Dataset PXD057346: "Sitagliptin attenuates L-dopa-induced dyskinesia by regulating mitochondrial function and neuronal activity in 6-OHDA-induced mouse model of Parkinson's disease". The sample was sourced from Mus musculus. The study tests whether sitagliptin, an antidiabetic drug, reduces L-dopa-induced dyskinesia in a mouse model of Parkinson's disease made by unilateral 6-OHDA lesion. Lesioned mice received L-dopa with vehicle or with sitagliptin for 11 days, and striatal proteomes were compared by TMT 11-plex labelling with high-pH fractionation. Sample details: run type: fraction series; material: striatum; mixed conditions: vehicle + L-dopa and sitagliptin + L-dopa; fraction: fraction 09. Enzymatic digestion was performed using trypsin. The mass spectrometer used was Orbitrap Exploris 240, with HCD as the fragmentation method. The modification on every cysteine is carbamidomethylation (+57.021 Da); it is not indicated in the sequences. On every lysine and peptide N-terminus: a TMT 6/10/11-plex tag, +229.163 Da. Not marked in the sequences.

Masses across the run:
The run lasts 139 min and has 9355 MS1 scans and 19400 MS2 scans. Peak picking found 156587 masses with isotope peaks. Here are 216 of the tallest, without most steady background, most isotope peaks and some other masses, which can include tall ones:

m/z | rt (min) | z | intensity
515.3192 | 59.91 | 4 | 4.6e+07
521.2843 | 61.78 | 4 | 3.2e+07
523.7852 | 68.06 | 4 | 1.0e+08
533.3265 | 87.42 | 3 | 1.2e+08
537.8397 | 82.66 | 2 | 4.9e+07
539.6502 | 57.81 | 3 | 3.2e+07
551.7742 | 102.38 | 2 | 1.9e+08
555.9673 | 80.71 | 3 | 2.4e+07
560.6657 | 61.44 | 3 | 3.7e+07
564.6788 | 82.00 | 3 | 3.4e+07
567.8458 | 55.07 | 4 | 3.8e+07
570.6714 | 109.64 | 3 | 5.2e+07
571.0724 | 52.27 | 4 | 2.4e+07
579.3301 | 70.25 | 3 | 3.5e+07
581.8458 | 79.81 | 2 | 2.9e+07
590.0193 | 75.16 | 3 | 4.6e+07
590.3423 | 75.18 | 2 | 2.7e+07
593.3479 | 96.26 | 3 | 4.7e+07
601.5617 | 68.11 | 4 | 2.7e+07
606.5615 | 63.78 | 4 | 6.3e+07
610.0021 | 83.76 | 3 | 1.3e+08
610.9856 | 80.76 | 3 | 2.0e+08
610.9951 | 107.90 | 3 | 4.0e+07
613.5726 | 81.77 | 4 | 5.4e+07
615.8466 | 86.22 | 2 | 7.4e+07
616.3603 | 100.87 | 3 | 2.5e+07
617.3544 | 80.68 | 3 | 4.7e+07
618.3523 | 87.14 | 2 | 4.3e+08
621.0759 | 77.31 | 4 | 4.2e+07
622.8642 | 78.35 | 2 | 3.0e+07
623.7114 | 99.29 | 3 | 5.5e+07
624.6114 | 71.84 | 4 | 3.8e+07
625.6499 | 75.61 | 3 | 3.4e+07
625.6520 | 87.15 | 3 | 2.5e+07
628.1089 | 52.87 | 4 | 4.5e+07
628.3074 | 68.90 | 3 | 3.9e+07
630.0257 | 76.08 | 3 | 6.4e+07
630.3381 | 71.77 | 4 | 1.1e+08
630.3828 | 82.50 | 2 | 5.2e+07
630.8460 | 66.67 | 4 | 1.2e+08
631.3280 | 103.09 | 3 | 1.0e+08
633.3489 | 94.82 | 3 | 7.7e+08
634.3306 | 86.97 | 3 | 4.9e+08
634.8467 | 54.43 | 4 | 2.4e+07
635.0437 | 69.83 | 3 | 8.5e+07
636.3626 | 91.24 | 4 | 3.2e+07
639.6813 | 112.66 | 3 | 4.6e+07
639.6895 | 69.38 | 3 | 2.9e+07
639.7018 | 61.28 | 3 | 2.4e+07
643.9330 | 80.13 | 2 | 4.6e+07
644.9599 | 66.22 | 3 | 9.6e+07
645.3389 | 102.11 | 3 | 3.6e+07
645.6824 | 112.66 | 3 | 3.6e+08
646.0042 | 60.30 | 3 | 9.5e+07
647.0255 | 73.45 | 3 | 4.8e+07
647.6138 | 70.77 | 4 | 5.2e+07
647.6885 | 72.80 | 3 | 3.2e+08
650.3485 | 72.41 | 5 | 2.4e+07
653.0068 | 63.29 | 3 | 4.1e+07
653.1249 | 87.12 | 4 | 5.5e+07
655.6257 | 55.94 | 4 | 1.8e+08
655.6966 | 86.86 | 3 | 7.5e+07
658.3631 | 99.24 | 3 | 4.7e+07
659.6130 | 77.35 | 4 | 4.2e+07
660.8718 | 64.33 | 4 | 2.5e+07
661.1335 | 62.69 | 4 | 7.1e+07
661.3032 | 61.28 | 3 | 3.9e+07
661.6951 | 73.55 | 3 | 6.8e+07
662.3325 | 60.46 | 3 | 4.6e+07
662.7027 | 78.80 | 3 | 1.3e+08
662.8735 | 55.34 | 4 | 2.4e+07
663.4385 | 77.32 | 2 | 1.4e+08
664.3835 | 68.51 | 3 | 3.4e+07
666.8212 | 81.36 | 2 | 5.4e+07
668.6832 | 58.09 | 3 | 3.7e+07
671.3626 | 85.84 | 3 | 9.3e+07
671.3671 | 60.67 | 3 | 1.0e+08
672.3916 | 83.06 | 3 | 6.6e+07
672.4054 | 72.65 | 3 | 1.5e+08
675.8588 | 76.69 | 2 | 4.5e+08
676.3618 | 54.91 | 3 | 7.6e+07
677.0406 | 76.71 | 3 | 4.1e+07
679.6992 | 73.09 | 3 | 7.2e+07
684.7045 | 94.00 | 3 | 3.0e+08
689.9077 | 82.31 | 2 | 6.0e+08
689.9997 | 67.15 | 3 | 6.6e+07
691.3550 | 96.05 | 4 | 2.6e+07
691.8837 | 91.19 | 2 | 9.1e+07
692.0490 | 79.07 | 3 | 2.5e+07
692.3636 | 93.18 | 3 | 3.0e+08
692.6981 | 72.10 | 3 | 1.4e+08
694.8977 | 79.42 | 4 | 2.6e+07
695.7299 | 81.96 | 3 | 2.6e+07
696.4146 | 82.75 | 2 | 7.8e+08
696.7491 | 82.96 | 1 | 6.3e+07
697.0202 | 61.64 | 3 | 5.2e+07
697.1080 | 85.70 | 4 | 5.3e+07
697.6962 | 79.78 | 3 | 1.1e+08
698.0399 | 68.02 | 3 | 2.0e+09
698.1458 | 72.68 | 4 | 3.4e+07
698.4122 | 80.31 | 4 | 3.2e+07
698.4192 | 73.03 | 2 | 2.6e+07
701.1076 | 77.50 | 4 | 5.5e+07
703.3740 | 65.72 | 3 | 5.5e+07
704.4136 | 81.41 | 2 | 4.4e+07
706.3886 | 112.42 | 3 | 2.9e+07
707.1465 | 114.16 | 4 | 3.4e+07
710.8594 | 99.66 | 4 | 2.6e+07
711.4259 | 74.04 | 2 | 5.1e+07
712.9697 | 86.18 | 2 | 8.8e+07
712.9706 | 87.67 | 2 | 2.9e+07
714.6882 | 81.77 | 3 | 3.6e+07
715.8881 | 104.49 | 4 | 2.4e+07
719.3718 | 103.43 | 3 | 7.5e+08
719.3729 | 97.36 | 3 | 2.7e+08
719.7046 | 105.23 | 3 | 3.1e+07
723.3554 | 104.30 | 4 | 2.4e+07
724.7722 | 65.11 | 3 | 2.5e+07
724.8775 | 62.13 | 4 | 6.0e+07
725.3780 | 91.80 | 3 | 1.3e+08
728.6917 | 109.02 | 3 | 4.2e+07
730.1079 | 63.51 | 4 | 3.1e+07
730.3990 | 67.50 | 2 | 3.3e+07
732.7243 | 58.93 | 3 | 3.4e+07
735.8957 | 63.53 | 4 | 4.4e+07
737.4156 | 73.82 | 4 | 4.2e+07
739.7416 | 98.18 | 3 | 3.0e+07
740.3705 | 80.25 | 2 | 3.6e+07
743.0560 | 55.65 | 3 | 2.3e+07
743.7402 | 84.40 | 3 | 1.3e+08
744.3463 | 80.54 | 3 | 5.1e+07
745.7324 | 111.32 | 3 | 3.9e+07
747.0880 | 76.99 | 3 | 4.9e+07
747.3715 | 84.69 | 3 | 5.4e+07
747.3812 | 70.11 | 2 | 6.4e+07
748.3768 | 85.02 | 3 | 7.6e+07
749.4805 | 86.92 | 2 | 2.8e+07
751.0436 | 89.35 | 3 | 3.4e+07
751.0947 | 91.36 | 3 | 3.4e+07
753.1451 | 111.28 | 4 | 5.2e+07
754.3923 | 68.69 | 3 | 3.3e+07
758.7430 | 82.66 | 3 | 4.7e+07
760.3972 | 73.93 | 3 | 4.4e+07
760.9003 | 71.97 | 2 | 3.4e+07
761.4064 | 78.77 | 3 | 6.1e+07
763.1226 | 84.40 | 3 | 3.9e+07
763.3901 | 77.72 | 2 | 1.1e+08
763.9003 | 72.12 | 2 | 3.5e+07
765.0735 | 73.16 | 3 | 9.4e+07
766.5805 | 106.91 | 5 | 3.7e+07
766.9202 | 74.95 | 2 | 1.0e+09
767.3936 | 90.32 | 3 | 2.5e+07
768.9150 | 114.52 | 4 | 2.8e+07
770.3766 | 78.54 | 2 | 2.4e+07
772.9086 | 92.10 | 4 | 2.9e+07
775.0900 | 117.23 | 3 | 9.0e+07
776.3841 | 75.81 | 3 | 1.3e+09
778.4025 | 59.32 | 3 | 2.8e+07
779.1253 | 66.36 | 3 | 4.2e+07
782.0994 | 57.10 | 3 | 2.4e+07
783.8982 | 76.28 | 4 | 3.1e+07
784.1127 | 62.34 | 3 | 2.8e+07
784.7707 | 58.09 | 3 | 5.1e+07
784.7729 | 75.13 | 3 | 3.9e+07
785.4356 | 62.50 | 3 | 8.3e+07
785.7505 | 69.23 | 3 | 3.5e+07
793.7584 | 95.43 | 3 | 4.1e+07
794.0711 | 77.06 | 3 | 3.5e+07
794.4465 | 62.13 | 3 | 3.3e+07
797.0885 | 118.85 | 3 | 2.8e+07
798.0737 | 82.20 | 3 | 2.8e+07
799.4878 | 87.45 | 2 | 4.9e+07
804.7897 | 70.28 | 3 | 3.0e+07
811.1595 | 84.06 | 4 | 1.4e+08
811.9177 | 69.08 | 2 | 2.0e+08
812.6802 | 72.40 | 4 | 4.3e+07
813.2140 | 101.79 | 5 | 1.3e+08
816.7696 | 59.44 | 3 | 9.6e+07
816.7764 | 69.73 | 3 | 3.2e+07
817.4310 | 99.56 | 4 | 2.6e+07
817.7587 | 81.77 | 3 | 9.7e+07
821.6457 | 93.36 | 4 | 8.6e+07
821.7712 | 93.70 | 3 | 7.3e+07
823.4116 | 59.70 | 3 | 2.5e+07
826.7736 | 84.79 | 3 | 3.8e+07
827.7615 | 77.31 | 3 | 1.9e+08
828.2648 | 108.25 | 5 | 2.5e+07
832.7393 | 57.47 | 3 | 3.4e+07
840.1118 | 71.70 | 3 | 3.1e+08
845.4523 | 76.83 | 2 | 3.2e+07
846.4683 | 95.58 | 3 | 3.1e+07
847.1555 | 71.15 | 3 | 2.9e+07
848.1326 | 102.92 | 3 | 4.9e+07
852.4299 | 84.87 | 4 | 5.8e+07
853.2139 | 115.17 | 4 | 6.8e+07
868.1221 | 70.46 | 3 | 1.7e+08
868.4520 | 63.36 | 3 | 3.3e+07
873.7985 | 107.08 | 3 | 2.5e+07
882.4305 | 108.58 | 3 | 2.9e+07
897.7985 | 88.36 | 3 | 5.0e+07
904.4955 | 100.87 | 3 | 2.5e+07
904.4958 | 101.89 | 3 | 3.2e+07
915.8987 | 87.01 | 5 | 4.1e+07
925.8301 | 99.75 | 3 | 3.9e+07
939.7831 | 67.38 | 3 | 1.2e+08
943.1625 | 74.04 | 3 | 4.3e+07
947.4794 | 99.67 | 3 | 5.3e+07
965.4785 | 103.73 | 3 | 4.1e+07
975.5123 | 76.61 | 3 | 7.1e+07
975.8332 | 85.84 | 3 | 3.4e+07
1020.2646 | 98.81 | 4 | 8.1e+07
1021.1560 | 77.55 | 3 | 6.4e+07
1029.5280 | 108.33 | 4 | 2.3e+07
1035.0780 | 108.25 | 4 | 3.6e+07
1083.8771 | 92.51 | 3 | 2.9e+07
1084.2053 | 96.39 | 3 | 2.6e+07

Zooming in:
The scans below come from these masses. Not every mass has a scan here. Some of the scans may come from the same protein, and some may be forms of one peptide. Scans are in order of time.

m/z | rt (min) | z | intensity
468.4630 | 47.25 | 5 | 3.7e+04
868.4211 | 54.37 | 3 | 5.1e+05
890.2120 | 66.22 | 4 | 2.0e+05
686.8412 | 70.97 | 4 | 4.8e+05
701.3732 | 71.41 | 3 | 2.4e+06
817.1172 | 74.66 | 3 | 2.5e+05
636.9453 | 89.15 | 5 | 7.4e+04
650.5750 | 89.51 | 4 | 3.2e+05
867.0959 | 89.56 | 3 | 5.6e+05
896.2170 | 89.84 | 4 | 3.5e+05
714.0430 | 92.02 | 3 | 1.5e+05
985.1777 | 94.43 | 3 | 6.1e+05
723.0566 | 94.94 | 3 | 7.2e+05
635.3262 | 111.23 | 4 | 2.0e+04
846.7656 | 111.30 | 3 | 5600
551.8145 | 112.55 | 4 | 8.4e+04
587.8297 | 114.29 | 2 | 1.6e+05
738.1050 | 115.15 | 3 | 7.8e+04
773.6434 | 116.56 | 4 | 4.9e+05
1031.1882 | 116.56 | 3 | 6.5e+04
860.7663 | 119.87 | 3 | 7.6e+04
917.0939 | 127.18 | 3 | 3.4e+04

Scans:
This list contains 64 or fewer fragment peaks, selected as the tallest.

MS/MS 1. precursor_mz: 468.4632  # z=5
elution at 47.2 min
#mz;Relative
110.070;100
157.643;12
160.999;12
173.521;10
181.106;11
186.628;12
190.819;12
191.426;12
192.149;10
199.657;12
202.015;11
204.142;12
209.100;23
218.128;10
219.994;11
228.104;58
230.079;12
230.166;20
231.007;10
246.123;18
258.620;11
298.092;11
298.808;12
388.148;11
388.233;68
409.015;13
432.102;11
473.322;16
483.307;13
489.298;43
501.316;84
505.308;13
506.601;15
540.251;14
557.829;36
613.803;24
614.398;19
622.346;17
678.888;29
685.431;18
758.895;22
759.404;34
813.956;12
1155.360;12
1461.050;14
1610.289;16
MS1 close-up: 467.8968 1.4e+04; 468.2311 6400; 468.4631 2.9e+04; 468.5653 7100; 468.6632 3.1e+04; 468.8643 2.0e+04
Assignments: 505.308: y2; 489.298: y4 2+; 557.829: y5 2+; 622.346: y6 2+; 678.888: y7 2+; 758.895: y8 2+; 388.233: b2; 501.316: b3; 614.398: b4; 685.431: b5; 483.307: b3-H2O; 473.322: a3; 181.106: internal AH-CO; 209.100: internal AH; 298.092: internal HC; 110.070: H immonium; 230.166: whole tag
Rank 1: ASLIAHCLEHKDEK, probability 99%
From: Arf-GAP with Rho-GAP domain, ANK repeat and PH domain-containing protein 2 (Arap2, Q8BZ05)

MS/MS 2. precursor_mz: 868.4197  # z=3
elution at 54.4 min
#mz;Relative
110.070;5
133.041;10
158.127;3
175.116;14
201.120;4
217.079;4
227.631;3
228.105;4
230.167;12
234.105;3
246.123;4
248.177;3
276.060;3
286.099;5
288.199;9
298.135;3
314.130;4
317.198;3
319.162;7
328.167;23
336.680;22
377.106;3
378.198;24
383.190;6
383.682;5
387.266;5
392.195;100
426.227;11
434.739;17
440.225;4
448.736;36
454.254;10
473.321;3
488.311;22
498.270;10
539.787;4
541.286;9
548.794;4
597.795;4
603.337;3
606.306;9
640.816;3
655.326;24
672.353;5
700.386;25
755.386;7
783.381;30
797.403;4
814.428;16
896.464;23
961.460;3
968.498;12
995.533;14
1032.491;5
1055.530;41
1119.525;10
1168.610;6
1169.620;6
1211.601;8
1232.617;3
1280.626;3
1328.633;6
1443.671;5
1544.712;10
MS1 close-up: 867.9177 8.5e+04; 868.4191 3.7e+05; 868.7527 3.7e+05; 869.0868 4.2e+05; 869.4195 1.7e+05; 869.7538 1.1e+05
Assignments: 175.116: y1; 288.199: y2; 387.266: y3; 488.311: y4; 603.337: y5; 700.386: y6; 814.428: y7; 961.460: y8; 1032.491: y9; 1119.525: y10; 1232.617: y11; 317.198: b1; 454.254: b2; 227.631: b2 2+; 541.286: b3; 655.326: b4; 328.167: b4 2+; 783.381: b5; 392.195: b5 2+; 896.464: b6; 448.736: b6 2+; 995.533: b7; 498.270: b7 2+; 548.794: b8 2+; 1211.601: b9; 606.306: b9 2+; 797.403: y7-NH3; 968.498: y9-CH4SO; 1055.530: y10-CH4SO; 1168.610: y11-CH4SO; 1443.671: y13-CH4SO; 1544.712: y14-CH4SO; 319.162: b4-H2O 2+; 383.190: b5-H2O 2+; 383.682: b5-NH3 2+; 440.225: b6-NH3 2+; 539.787: b8-H2O 2+; 597.795: b9-NH3 2+; 755.386: a5; 201.120: internal VT; 217.079: internal TD; 276.060: internal DC; 314.130: internal PDT; 377.106: internal TDC; 110.070: H immonium; 133.041: C(cam) immonium; 230.167: whole tag; 1169.620: y11-CH4SO iso1
Rank 1: SHSNQLVTDCISAM[+15.9949]NPDTVLR, probability 99%
From: 3'(2'),5'-bisphosphate nucleotidase 1 (Bpnt1, Q9Z0S1)

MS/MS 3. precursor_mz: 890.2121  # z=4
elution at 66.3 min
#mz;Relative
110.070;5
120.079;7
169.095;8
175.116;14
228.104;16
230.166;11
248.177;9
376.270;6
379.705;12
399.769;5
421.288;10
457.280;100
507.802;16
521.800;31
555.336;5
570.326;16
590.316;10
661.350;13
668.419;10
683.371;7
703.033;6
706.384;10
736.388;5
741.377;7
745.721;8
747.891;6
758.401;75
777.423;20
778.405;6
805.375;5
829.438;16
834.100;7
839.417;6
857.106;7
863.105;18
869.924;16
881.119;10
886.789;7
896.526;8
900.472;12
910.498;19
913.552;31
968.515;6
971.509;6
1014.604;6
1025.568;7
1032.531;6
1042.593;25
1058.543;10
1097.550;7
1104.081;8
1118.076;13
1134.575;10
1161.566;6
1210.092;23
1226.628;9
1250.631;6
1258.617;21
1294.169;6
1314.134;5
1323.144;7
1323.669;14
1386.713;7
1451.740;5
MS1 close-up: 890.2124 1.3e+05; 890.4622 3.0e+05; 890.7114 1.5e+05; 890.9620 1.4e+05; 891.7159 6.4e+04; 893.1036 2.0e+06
Assignments: 175.116: y1; 590.316: y6; 661.350: y7; 758.401: y8; 379.705: y8 2+; 829.438: y9; 900.472: y10; 971.509: y11; 1058.543: y12; 1226.628: y14; 1323.669: y15; 1451.740: y17; 910.498: y20 2+; 1032.531: y22 2+; 1161.566: y24 2+; 1210.092: y25 2+; 1258.617: y26 2+; 839.417: y26 3+; 1323.144: y27 2+; 399.769: b5 2+; 913.552: b6; 457.280: b6 2+; 1042.593: b7; 521.800: b7 2+; 570.326: b8 2+; 683.371: b10 2+; 747.891: b11 2+; 869.924: b13 2+; 703.033: b16 3+; 1118.076: b18 2+; 745.721: b18 3+; 834.100: b21 3+; 1294.169: b22 2+; 863.105: b22 3+; 886.789: b23 3+; 741.377: y8-NH3; 1314.134: y27-H2O 2+; 555.336: b3-NH3; 668.419: b4-NH3; 896.526: b6-NH3; 1025.568: b7-NH3; 1014.604: a7; 169.095: internal AP; 230.166: whole tag
Rank 1: SRVLLDEPPEEEDVLRGAPPASAAAPASGASLR, probability 99%
From: Testis development-related protein (Tdrp, Q8C5P7)

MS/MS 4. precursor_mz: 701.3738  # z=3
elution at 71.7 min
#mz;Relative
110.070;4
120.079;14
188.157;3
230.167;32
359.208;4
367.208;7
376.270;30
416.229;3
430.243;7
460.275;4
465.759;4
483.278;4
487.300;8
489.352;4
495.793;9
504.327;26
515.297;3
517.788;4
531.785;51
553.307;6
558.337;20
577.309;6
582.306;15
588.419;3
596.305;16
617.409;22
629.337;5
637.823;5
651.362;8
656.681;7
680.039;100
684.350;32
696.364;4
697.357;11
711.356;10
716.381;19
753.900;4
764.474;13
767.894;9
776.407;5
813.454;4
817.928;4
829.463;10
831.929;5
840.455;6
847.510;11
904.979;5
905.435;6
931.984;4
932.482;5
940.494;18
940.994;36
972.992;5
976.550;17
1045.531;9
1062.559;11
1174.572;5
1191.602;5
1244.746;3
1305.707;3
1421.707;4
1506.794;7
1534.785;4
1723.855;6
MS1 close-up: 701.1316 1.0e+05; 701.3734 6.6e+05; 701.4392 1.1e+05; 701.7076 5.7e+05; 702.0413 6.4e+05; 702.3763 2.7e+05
Assignments: 376.270: y1; 504.327: y2; 617.409: y3; 764.474: y4; 359.208: b1; 430.243: b2; 577.309: b3; 367.208: b4 2+; 1062.559: b7; 531.785: b7 2+; 1191.602: b8; 596.305: b8 2+; 487.300: y2-NH3; 847.510: y5-CH4SO; 976.550: y6-CH4SO; 1305.707: y9-CH4SO; 716.381: b4-NH3; 829.463: b5-NH3; 465.759: b6-NH3 2+; 1045.531: b7-NH3; 1174.572: b8-NH3; 1421.707: b10-CH4SO; 1534.785: b11-CH4SO; 680.039: parent-CH4SO 3+; 120.079: F immonium; 230.167: whole tag
Rank 1: EAFRLTDEM[+15.9949]FLQK, probability 99%
From: Protein phosphatase 1F (Ppm1f, Q8CGA0)

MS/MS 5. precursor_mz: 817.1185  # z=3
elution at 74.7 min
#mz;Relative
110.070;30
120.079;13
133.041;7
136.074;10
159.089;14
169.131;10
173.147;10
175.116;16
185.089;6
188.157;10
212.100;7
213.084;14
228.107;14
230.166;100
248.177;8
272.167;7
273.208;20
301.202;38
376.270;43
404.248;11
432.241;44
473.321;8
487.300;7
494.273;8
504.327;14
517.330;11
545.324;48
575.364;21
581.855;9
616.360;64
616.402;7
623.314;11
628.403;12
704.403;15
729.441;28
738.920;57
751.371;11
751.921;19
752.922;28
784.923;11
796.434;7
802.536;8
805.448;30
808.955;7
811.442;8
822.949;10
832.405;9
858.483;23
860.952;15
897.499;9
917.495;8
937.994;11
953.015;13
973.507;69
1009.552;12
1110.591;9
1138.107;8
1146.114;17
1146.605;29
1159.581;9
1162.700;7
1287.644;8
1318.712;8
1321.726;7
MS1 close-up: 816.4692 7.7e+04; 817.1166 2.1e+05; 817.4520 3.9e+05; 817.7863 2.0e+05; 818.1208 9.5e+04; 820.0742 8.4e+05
Assignments: 376.270: y1; 504.327: y2; 575.364: y3; 704.403: y4; 805.448: y5; 1162.700: y6; 581.855: y6 2+; 738.920: y8 2+; 796.434: y9 2+; 860.952: y10 2+; 917.495: y11 2+; 953.015: y12 2+; 1009.552: y13 2+; 301.202: b1; 432.241: b2; 545.324: b3; 616.360: b4; 729.441: b5; 858.483: b6; 973.507: b7; 1159.581: b8; 1287.644: b9; 822.949: b10 2+; 937.994: b12 2+; 487.300: y2-NH3; 273.208: a1; 404.248: a2; 517.330: a3; 811.442: parent-NH3 3+; 159.089: W immonium; 230.166: whole tag
Rank 1: AMLAIEDWQKTEAQK, probability 99%
From: EH domain-binding protein 1 (Ehbp1, Q69ZW3)

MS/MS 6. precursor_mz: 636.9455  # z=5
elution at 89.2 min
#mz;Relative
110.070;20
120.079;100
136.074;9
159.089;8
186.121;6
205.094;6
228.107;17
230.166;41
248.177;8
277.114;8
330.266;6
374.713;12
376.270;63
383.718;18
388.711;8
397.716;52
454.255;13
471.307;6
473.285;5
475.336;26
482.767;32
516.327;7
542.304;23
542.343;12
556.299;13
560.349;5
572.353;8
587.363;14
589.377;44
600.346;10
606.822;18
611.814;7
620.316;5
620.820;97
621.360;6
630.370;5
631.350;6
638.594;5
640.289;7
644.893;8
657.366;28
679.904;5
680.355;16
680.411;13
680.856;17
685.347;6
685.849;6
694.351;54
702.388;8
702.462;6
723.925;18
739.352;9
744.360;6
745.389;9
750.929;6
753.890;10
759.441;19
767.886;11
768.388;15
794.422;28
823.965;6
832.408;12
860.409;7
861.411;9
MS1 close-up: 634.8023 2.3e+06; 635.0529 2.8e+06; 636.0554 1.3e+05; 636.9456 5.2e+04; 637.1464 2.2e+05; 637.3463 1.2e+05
Assignments: 376.270: y1; 475.336: y2; 589.377: y3; 702.462: y4; 644.893: y7 2+; 680.411: y8 2+; 723.925: y9 2+; 759.441: y10 2+; 823.965: y11 2+; 471.307: b2; 542.343: b3; 657.366: b4; 794.422: b5; 397.716: b5 2+; 454.255: b6 2+; 482.767: b7 2+; 556.299: b8 2+; 620.820: b9 2+; 694.351: b10 2+; 767.886: b11 2+; 832.408: b12 2+; 572.353: y3-NH3; 750.929: y10-NH3 2+; 388.711: b5-H2O 2+; 611.814: b9-H2O 2+; 685.347: b10-H2O 2+; 205.094: internal GF; 277.114: internal FE; 473.285: internal KD; 516.327: internal SAK; 587.363: internal ASAK; 631.350: internal SAKD; 110.070: H immonium; 120.079: F immonium; 230.166: whole tag; 685.849: b10-H2O 2+ iso1; 768.388: b11 2+ iso1
Rank 1: QLADHLGFEFFEASAKDNINVK, probability 99%
From: Ras-related protein Rab-3A (Rab3a, P63011)

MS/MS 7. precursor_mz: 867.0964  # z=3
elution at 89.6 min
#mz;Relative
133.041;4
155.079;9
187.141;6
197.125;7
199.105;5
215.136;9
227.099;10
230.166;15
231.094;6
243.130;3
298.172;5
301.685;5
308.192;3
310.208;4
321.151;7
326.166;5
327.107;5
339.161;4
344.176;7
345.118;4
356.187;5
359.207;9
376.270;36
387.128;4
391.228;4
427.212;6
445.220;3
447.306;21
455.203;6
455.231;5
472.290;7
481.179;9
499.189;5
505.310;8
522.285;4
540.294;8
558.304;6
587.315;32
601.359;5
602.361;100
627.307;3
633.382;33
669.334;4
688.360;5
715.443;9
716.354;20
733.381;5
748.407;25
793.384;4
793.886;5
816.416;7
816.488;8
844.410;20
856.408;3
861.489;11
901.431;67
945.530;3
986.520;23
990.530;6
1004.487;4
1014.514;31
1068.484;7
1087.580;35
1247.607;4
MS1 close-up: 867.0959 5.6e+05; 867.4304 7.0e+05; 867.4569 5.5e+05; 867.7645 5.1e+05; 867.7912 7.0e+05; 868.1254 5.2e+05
Assignments: 376.270: y1; 447.306: y2; 633.382: y3; 748.407: y4; 861.489: y5; 990.530: y6; 1087.580: y7; 1247.607: y8; 793.384: y12 2+; 359.207: b1; 472.290: b2; 587.315: b3; 716.354: b4; 844.410: b5; 901.431: b6; 1014.514: b7; 688.360: a4; 816.416: a5; 986.520: a7; 155.079: internal PG; 199.105: internal PE-CO; 215.136: internal EI-CO; 227.099: internal PE; 243.130: internal EI; 327.107: internal PSC-H2O; 339.161: internal PGPS; 345.118: internal PSC; 387.128: internal CPE; 455.203: internal PEID; 499.189: internal PGPSC; 133.041: C(cam) immonium; 230.166: whole tag; 793.886: y12 2+ iso1
Rank 1: ELDEQGLPGPSCPEIDWAK, probability 99%
From: Leucine rich adaptor protein 1 (Lurap1, Q9D6I9)

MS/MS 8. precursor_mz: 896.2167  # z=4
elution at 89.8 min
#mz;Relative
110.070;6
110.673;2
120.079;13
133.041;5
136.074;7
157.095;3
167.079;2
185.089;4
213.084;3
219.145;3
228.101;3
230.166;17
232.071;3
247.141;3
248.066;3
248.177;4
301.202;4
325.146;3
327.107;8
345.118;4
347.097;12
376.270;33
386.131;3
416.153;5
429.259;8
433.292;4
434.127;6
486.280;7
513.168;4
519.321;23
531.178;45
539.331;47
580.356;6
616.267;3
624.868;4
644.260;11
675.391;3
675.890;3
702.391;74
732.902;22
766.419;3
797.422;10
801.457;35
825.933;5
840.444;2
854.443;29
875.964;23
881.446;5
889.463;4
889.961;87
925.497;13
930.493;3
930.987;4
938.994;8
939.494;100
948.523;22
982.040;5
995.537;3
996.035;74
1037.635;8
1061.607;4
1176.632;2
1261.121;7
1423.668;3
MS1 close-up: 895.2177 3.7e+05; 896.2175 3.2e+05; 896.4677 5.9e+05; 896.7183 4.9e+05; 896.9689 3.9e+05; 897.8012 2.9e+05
Assignments: 376.270: y1; 539.331: y2; 702.391: y3; 801.457: y4; 948.523: y5; 1061.607: y6; 1176.632: y7; 301.202: b1; 429.259: b2; 486.280: b3; 1037.635: b6; 519.321: b6 2+; 624.868: b8 2+; 675.391: b9 2+; 732.902: b10 2+; 797.422: b11 2+; 825.933: b12 2+; 854.443: b13 2+; 889.961: b14 2+; 939.494: b15 2+; 996.035: b16 2+; 1261.121: b21 2+; 881.446: b14-NH3 2+; 930.493: b15-H2O 2+; 930.987: b15-NH3 2+; 157.095: internal PS-CO; 167.079: internal PS-H2O; 185.089: internal PS; 219.145: internal FV-CO; 232.071: internal CA; 247.141: internal FV; 248.066: internal SC; 327.107: internal PSC-H2O; 345.118: internal PSC; 347.097: internal CAD; 416.153: internal PSCA; 434.127: internal SCAD; 531.178: internal PSCAD; 644.260: internal PSCADL; 120.079: F immonium; 133.041: C(cam) immonium; 136.074: Y immonium; 230.166: whole tag; 675.890: b9 2+ iso1
Rank 1: AQGPPKPNTDEGGAVLPSCADLFVYYK, probability 99%
From: Vacuolar protein sorting-associated protein 53 homolog (Vps53, Q8CCB4)

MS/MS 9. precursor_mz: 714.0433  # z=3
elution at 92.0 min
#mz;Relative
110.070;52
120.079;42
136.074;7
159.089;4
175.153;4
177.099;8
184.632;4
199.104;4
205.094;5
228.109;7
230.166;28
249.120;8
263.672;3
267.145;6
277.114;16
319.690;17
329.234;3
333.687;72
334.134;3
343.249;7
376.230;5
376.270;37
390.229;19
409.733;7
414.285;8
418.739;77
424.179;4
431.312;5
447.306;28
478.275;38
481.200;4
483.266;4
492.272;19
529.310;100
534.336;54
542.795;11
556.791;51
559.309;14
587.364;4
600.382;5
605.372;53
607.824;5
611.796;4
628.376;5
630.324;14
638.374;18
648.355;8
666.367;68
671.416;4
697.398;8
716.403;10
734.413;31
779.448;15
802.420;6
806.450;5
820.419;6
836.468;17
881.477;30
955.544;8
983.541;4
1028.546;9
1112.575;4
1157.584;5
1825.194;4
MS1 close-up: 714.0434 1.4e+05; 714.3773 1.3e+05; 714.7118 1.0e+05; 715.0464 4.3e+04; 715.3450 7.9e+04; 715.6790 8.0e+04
Assignments: 376.270: y1; 447.306: y2; 534.336: y3; 605.372: y4; 734.413: y5; 881.477: y6; 1028.546: y7; 1157.584: y8; 343.249: b1; 414.285: b2; 529.310: b3; 666.367: b4; 333.687: b4 2+; 779.448: b5; 390.229: b5 2+; 836.468: b6; 418.739: b6 2+; 983.541: b7; 492.272: b7 2+; 1112.575: b8; 556.791: b8 2+; 630.324: b9 2+; 587.364: y4-H2O; 716.403: y5-H2O; 648.355: b4-H2O; 409.733: b6-H2O 2+; 483.266: b7-H2O 2+; 638.374: a4; 955.544: a7; 177.099: internal GF-CO; 205.094: internal GF; 249.120: internal FE-CO; 277.114: internal FE; 334.134: internal GFE; 424.179: internal FEF; 481.200: internal GFEF; 110.070: H immonium; 120.079: F immonium; 230.166: whole tag
Rank 1: LADHLGFEFFEASAK, probability 99%
From: Ras-related protein Rab-3A (Rab3a, P63011)

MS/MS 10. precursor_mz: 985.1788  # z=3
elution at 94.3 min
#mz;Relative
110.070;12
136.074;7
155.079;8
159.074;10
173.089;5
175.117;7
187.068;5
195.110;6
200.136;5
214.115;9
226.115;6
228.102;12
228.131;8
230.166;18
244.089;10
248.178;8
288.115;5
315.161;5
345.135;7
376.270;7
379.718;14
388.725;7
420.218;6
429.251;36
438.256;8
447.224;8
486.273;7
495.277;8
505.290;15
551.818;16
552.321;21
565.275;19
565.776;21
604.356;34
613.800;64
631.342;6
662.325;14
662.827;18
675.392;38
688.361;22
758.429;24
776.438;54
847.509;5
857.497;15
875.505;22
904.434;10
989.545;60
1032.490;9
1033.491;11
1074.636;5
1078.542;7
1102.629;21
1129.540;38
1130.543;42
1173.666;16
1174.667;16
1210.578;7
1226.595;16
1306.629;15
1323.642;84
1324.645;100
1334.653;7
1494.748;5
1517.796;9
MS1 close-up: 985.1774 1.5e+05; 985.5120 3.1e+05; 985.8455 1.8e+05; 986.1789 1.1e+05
Assignments: 175.117: y1; 447.224: y5; 631.342: y7; 688.361: y8; 904.434: y10; 1032.490: y12; 1129.540: y13; 565.275: y13 2+; 1226.595: y14; 613.800: y14 2+; 1323.642: y15; 662.325: y15 2+; 505.290: b3; 604.356: b4; 675.392: b5; 776.438: b6; 875.505: b7; 989.545: b8; 1102.629: b9; 1173.666: b10; 1517.796: b14; 1306.629: y15-NH3; 758.429: b6-H2O; 857.497: b7-H2O; 847.509: a7; 1074.636: a9; 155.079: internal PG; 159.074: internal TG; 173.089: internal AT; 187.068: internal GE; 195.110: internal PP; 200.136: internal NL-CO; 214.115: internal VN; 226.115: internal PGA; 228.131: internal NL; 244.089: internal GEG; 288.115: internal TGE; 315.161: internal TVN; 345.135: internal TGEG; 420.218: internal PPPGA; 230.166: whole tag; 565.776: y13 2+ iso1; 662.827: y15 2+ iso1; 1033.491: y12 iso1; 1130.543: y13 iso1; 1174.667: b10 iso1; 1324.645: y15 iso1
Rank 1: FGAVATVNLATGEGLPPPGASEGALGAGSR, probability 99%
From: Phospholipid phosphatase-related protein type 3 (Plppr3, Q7TPB0)

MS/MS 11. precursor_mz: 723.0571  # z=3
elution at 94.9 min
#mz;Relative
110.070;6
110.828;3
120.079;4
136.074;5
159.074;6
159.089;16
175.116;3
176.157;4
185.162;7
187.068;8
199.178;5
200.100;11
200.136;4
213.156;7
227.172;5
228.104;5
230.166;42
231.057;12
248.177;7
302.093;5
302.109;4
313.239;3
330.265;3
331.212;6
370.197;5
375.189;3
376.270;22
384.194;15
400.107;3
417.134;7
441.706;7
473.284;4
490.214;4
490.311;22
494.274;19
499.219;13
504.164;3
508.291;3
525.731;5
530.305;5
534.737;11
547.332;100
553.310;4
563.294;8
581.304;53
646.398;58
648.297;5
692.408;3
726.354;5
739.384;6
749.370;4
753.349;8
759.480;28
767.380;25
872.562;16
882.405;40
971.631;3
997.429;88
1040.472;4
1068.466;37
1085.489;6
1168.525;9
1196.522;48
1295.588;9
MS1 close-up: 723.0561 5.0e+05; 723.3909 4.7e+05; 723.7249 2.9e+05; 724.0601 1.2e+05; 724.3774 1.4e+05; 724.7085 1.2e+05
Assignments: 376.270: y1; 490.311: y2; 547.332: y3; 646.398: y4; 759.480: y5; 872.562: y6; 971.631: y7; 331.212: b1; 494.274: b2; 581.304: b3; 767.380: b4; 882.405: b5; 997.429: b6; 1068.466: b7; 1196.522: b8; 1295.588: b9; 473.284: y2-NH3; 530.305: y3-NH3; 563.294: b3-H2O; 749.370: b4-H2O; 553.310: a3; 739.384: a4; 1040.472: a7; 1168.525: a8; 159.074: internal N[+0.9840]A-CO; 185.162: internal VL-CO; 187.068: internal N[+0.9840]A; 199.178: internal LL-CO; 200.100: internal AQ; 213.156: internal VL; 227.172: internal LL; 231.057: internal DN[+0.9840]; 302.093: internal DN[+0.9840]A; 302.109: internal WD; 417.134: internal WDN[+0.9840]; 504.164: internal SWDN[+0.9840]; 136.074: Y immonium; 159.089: W immonium; 230.166: whole tag
Rank 1: TYSWDN[+0.9840]AQVLLVGNK, probability 80%; else TYSWDN[+0.9840]AQVILVGNK, probability 20%
These differ only by I and L, which have the same mass.
From: Ras-related protein Rab-3A (Rab3a, P63011) (or a close relative)

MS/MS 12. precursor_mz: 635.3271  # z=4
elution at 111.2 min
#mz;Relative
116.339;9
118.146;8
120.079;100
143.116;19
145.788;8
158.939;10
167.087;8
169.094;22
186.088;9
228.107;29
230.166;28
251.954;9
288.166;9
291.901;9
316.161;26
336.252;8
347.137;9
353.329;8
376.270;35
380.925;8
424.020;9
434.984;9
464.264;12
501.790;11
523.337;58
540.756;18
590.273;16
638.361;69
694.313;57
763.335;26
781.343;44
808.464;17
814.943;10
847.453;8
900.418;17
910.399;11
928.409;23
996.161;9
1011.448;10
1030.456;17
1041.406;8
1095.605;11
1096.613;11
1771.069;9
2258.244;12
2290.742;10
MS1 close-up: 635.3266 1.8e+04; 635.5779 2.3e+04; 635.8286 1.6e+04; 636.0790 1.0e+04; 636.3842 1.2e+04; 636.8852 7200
Assignments: 376.270: y1; 523.337: y2; 638.361: y3; 808.464: y5; 1095.605: y8; 464.264: b2; 694.313: b4; 781.343: b5; 928.409: b6; 763.335: b5-H2O; 910.399: b6-H2O; 1011.448: b7-H2O; 900.418: a6; 169.094: internal PA; 316.161: internal PAF; 120.079: F immonium; 230.166: whole tag; 1096.613: y8 iso1
Rank 1: YADDSFTPAFVSTVGIDFK, probability 99%
From: Ras-related protein Rab-3A (Rab3a, P63011) (or a close relative)

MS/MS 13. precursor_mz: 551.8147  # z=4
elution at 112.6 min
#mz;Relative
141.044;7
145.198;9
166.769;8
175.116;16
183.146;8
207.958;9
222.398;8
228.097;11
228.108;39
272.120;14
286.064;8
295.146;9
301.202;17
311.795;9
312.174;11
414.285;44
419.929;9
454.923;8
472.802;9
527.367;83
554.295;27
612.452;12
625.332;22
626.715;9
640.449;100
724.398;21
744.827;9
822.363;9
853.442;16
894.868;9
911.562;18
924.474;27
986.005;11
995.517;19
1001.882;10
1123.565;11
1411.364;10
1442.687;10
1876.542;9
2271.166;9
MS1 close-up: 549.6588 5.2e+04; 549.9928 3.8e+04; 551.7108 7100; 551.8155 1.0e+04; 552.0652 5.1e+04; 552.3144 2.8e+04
Assignments: 175.116: y1; 312.174: y2; 554.295: y4; 625.332: y5; 724.398: y6; 853.442: y7; 924.474: y8; 995.517: y9; 1123.565: y10; 301.202: b1; 414.285: b2; 527.367: b3; 640.449: b4; 911.562: b7; 295.146: y2-NH3; 612.452: a4; 272.120: internal VGD
Rank 1: ALLLVGDVAQAAEVAIEHR, probability 99%
From: Vacuolar protein sorting-associated protein 16 homolog (Vps16, Q920Q4)

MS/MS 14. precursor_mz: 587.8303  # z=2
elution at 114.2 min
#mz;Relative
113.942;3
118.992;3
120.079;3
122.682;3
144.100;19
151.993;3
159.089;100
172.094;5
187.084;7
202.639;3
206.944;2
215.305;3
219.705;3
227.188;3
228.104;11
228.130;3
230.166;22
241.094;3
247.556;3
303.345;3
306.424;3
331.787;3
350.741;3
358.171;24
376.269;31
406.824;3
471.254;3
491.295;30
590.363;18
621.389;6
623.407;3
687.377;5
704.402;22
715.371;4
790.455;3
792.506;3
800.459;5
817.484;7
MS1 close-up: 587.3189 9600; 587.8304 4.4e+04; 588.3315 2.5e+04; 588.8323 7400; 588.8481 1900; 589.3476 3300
Assignments: no assignments
Rank 1: unassigned

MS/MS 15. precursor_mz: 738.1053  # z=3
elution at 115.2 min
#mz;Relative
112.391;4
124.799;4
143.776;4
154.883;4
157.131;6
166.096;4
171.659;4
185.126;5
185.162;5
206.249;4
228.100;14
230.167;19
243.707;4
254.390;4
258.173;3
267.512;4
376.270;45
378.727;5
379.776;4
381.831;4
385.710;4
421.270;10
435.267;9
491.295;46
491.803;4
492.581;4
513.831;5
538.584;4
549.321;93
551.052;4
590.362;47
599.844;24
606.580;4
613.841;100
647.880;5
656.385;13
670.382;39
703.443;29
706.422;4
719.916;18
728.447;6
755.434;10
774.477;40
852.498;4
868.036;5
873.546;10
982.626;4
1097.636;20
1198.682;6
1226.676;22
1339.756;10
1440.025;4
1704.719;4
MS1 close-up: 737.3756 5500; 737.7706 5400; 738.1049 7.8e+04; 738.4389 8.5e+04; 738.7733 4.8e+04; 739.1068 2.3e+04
Assignments: 376.270: y1; 491.295: y2; 590.362: y3; 703.443: y4; 774.477: y5; 873.546: y6; 378.727: b4 2+; 435.267: b5 2+; 491.803: b6 2+; 1097.636: b7; 549.321: b7 2+; 1226.676: b8; 613.841: b8 2+; 1339.756: b9; 670.382: b9 2+; 719.916: b10 2+; 755.434: b11 2+; 852.498: b5-NH3; 1198.682: a8; 157.131: internal AL-CO; 185.126: internal AL; 230.167: whole tag
Rank 1: REQLLLDELVALVDK, probability 99%
From: EH domain-binding protein 1 (Ehbp1, Q69ZW3)

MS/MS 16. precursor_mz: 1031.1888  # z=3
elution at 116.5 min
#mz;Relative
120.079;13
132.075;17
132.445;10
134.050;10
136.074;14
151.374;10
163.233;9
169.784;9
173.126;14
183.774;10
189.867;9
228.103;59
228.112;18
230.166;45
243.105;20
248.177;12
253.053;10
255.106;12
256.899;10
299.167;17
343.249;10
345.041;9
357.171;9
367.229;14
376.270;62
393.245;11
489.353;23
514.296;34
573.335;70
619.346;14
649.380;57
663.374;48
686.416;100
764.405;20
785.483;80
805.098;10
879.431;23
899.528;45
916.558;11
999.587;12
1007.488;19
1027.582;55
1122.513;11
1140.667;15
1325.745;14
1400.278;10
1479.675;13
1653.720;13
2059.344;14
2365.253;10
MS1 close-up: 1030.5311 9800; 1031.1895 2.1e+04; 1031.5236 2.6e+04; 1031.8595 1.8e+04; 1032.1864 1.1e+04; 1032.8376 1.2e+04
Assignments: 376.270: y1; 489.353: y2; 649.380: y3; 764.405: y4; 879.431: y5; 1007.488: y6; 1122.513: y7; 1653.720: y12; 343.249: b1; 573.335: b3; 686.416: b4; 785.483: b5; 899.528: b6; 1027.582: b7; 1140.667: b8; 1325.745: b10; 999.587: a7; 243.105: internal NQ; 299.167: internal LNA; 230.166: whole tag
Rank 1: ITEIVNQLNALSSLDEDQDDCIK, probability 99%
From: EH domain-binding protein 1 (Ehbp1, Q69ZW3)

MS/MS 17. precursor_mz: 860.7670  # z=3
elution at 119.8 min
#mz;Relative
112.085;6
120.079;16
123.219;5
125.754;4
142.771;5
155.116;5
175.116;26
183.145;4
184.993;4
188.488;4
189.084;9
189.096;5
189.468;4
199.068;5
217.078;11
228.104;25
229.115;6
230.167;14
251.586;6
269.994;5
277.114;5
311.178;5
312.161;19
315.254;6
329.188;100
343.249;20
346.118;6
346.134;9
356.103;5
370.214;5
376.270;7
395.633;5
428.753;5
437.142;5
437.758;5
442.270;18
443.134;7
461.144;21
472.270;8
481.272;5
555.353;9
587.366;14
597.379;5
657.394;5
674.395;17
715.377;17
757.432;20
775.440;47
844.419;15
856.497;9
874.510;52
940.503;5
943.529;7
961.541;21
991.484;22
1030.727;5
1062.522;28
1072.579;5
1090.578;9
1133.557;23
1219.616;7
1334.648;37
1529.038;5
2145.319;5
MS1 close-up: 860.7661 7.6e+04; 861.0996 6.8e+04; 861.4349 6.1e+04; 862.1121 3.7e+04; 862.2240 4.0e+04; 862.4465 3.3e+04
Assignments: 175.116: y1; 329.188: y3; 442.270: y4; 555.353: y5; 715.377: y6; 844.419: y7; 991.484: y8; 1062.522: y9; 1133.557: y10; 343.249: b1; 587.366: b3; 674.395: b4; 775.440: b5; 874.510: b6; 961.541: b7; 1090.578: b8; 1219.616: b9; 1334.648: b10; 311.178: y3-H2O; 312.161: y3-NH3; 757.432: b5-H2O; 856.497: b6-H2O; 943.529: b7-H2O; 1072.579: b8-H2O; 315.254: a1; 189.084: internal ST; 199.068: internal SE-H2O; 217.078: internal SE; 229.115: internal DL; 277.114: internal FE; 346.118: internal SEE; 437.142: internal FEC; 461.144: internal SEED; 112.085: R-NH3 immonium; 120.079: F immonium; 230.167: whole tag
Rank 1: LPFSTVSEEDLAAFECIIPGR, probability 99%
From: D-2-hydroxyglutarate dehydrogenase, mitochondrial (D2hgdh, Q8CIM3)

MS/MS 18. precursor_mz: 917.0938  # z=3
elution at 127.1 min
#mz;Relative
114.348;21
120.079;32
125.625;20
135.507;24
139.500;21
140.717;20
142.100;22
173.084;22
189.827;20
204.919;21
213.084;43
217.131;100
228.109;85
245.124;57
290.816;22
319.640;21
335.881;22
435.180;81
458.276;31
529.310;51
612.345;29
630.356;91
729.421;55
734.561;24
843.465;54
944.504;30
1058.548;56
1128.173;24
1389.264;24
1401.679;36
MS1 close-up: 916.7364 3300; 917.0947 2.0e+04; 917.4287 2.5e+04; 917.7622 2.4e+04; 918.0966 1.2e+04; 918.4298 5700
Assignments: 435.180: y4; 458.276: b2; 529.310: b3; 630.356: b4; 729.421: b5; 843.465: b6; 944.504: b7; 1058.548: b8; 612.345: b4-H2O; 213.084: internal PD; 217.131: internal PF-CO; 245.124: internal PF; 120.079: F immonium
Rank 1: DLATVNTNPFDEPDVTELNPFGD, probability 90%
From: EH domain-binding protein 1 (Ehbp1, Q69ZW3)

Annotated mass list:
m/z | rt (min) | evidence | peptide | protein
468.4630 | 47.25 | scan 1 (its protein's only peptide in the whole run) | ASLIAHCLEHKDEK | Arap2 (rests on one peptide)
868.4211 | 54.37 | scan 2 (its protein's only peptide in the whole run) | SHSNQLVTDCISAM[+15.9949]NPDTVLR | Bpnt1 (rests on one peptide)
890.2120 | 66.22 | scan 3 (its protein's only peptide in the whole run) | SRVLLDEPPEEEDVLRGAPPASAAAPASGASLR | Tdrp (rests on one peptide)
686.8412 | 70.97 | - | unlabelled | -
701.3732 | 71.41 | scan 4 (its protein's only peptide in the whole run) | EAFRLTDEM[+15.9949]FLQK | Ppm1f (rests on one peptide)
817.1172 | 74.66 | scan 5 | AMLAIEDWQKTEAQK | Ehbp1
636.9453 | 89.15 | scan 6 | QLADHLGFEFFEASAKDNINVK | Rab3a
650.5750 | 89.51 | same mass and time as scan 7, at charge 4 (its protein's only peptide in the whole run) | ELDEQGLPGPSCPEIDWAK | Lurap1 (rests on one peptide)
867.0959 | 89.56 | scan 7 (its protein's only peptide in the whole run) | ELDEQGLPGPSCPEIDWAK | Lurap1 (rests on one peptide)
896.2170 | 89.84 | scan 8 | AQGPPKPNTDEGGAVLPSCADLFVYYK | Vps53
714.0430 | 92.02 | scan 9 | LADHLGFEFFEASAK | Rab3a
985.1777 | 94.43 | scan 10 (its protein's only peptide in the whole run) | FGAVATVNLATGEGLPPPGASEGALGAGSR | Plppr3 (rests on one peptide)
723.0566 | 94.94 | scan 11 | TYSWDN[+0.9840]AQVLLVGNK (I or L uncertain) | Rab3a (or a close relative)
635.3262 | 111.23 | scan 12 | YADDSFTPAFVSTVGIDFK | Rab3a (or a close relative)
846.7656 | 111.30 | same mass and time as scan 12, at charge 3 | YADDSFTPAFVSTVGIDFK | Rab3a (or a close relative)
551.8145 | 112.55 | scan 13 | ALLLVGDVAQAAEVAIEHR | Vps16
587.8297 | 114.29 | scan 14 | unlabelled | -
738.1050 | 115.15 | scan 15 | REQLLLDELVALVDK | Ehbp1
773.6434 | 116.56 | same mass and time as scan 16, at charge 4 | ITEIVNQLNALSSLDEDQDDCIK | Ehbp1
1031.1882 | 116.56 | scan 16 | ITEIVNQLNALSSLDEDQDDCIK | Ehbp1
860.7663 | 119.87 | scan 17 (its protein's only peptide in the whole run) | LPFSTVSEEDLAAFECIIPGR | D2hgdh (rests on one peptide)
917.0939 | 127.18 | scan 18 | DLATVNTNPFDEPDVTELNPFGD | Ehbp1

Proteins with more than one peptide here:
- Scans 5, 15, 16 and 18: 4 peptides of EH domain-binding protein 1 (Ehbp1, Q69ZW3). These scans cover residues 210-232, 261-283, 1158-1172 and 1174-1188 of its 1231 residues.
- Scans 6, 9, 11 and 12: 4 peptides of Ras-related protein Rab-3A (Rab3a, P63011). These scans cover residues 42-60, 122-136 and 152-173 of its 220 residues. 2 of the peptides could also come from a close relative.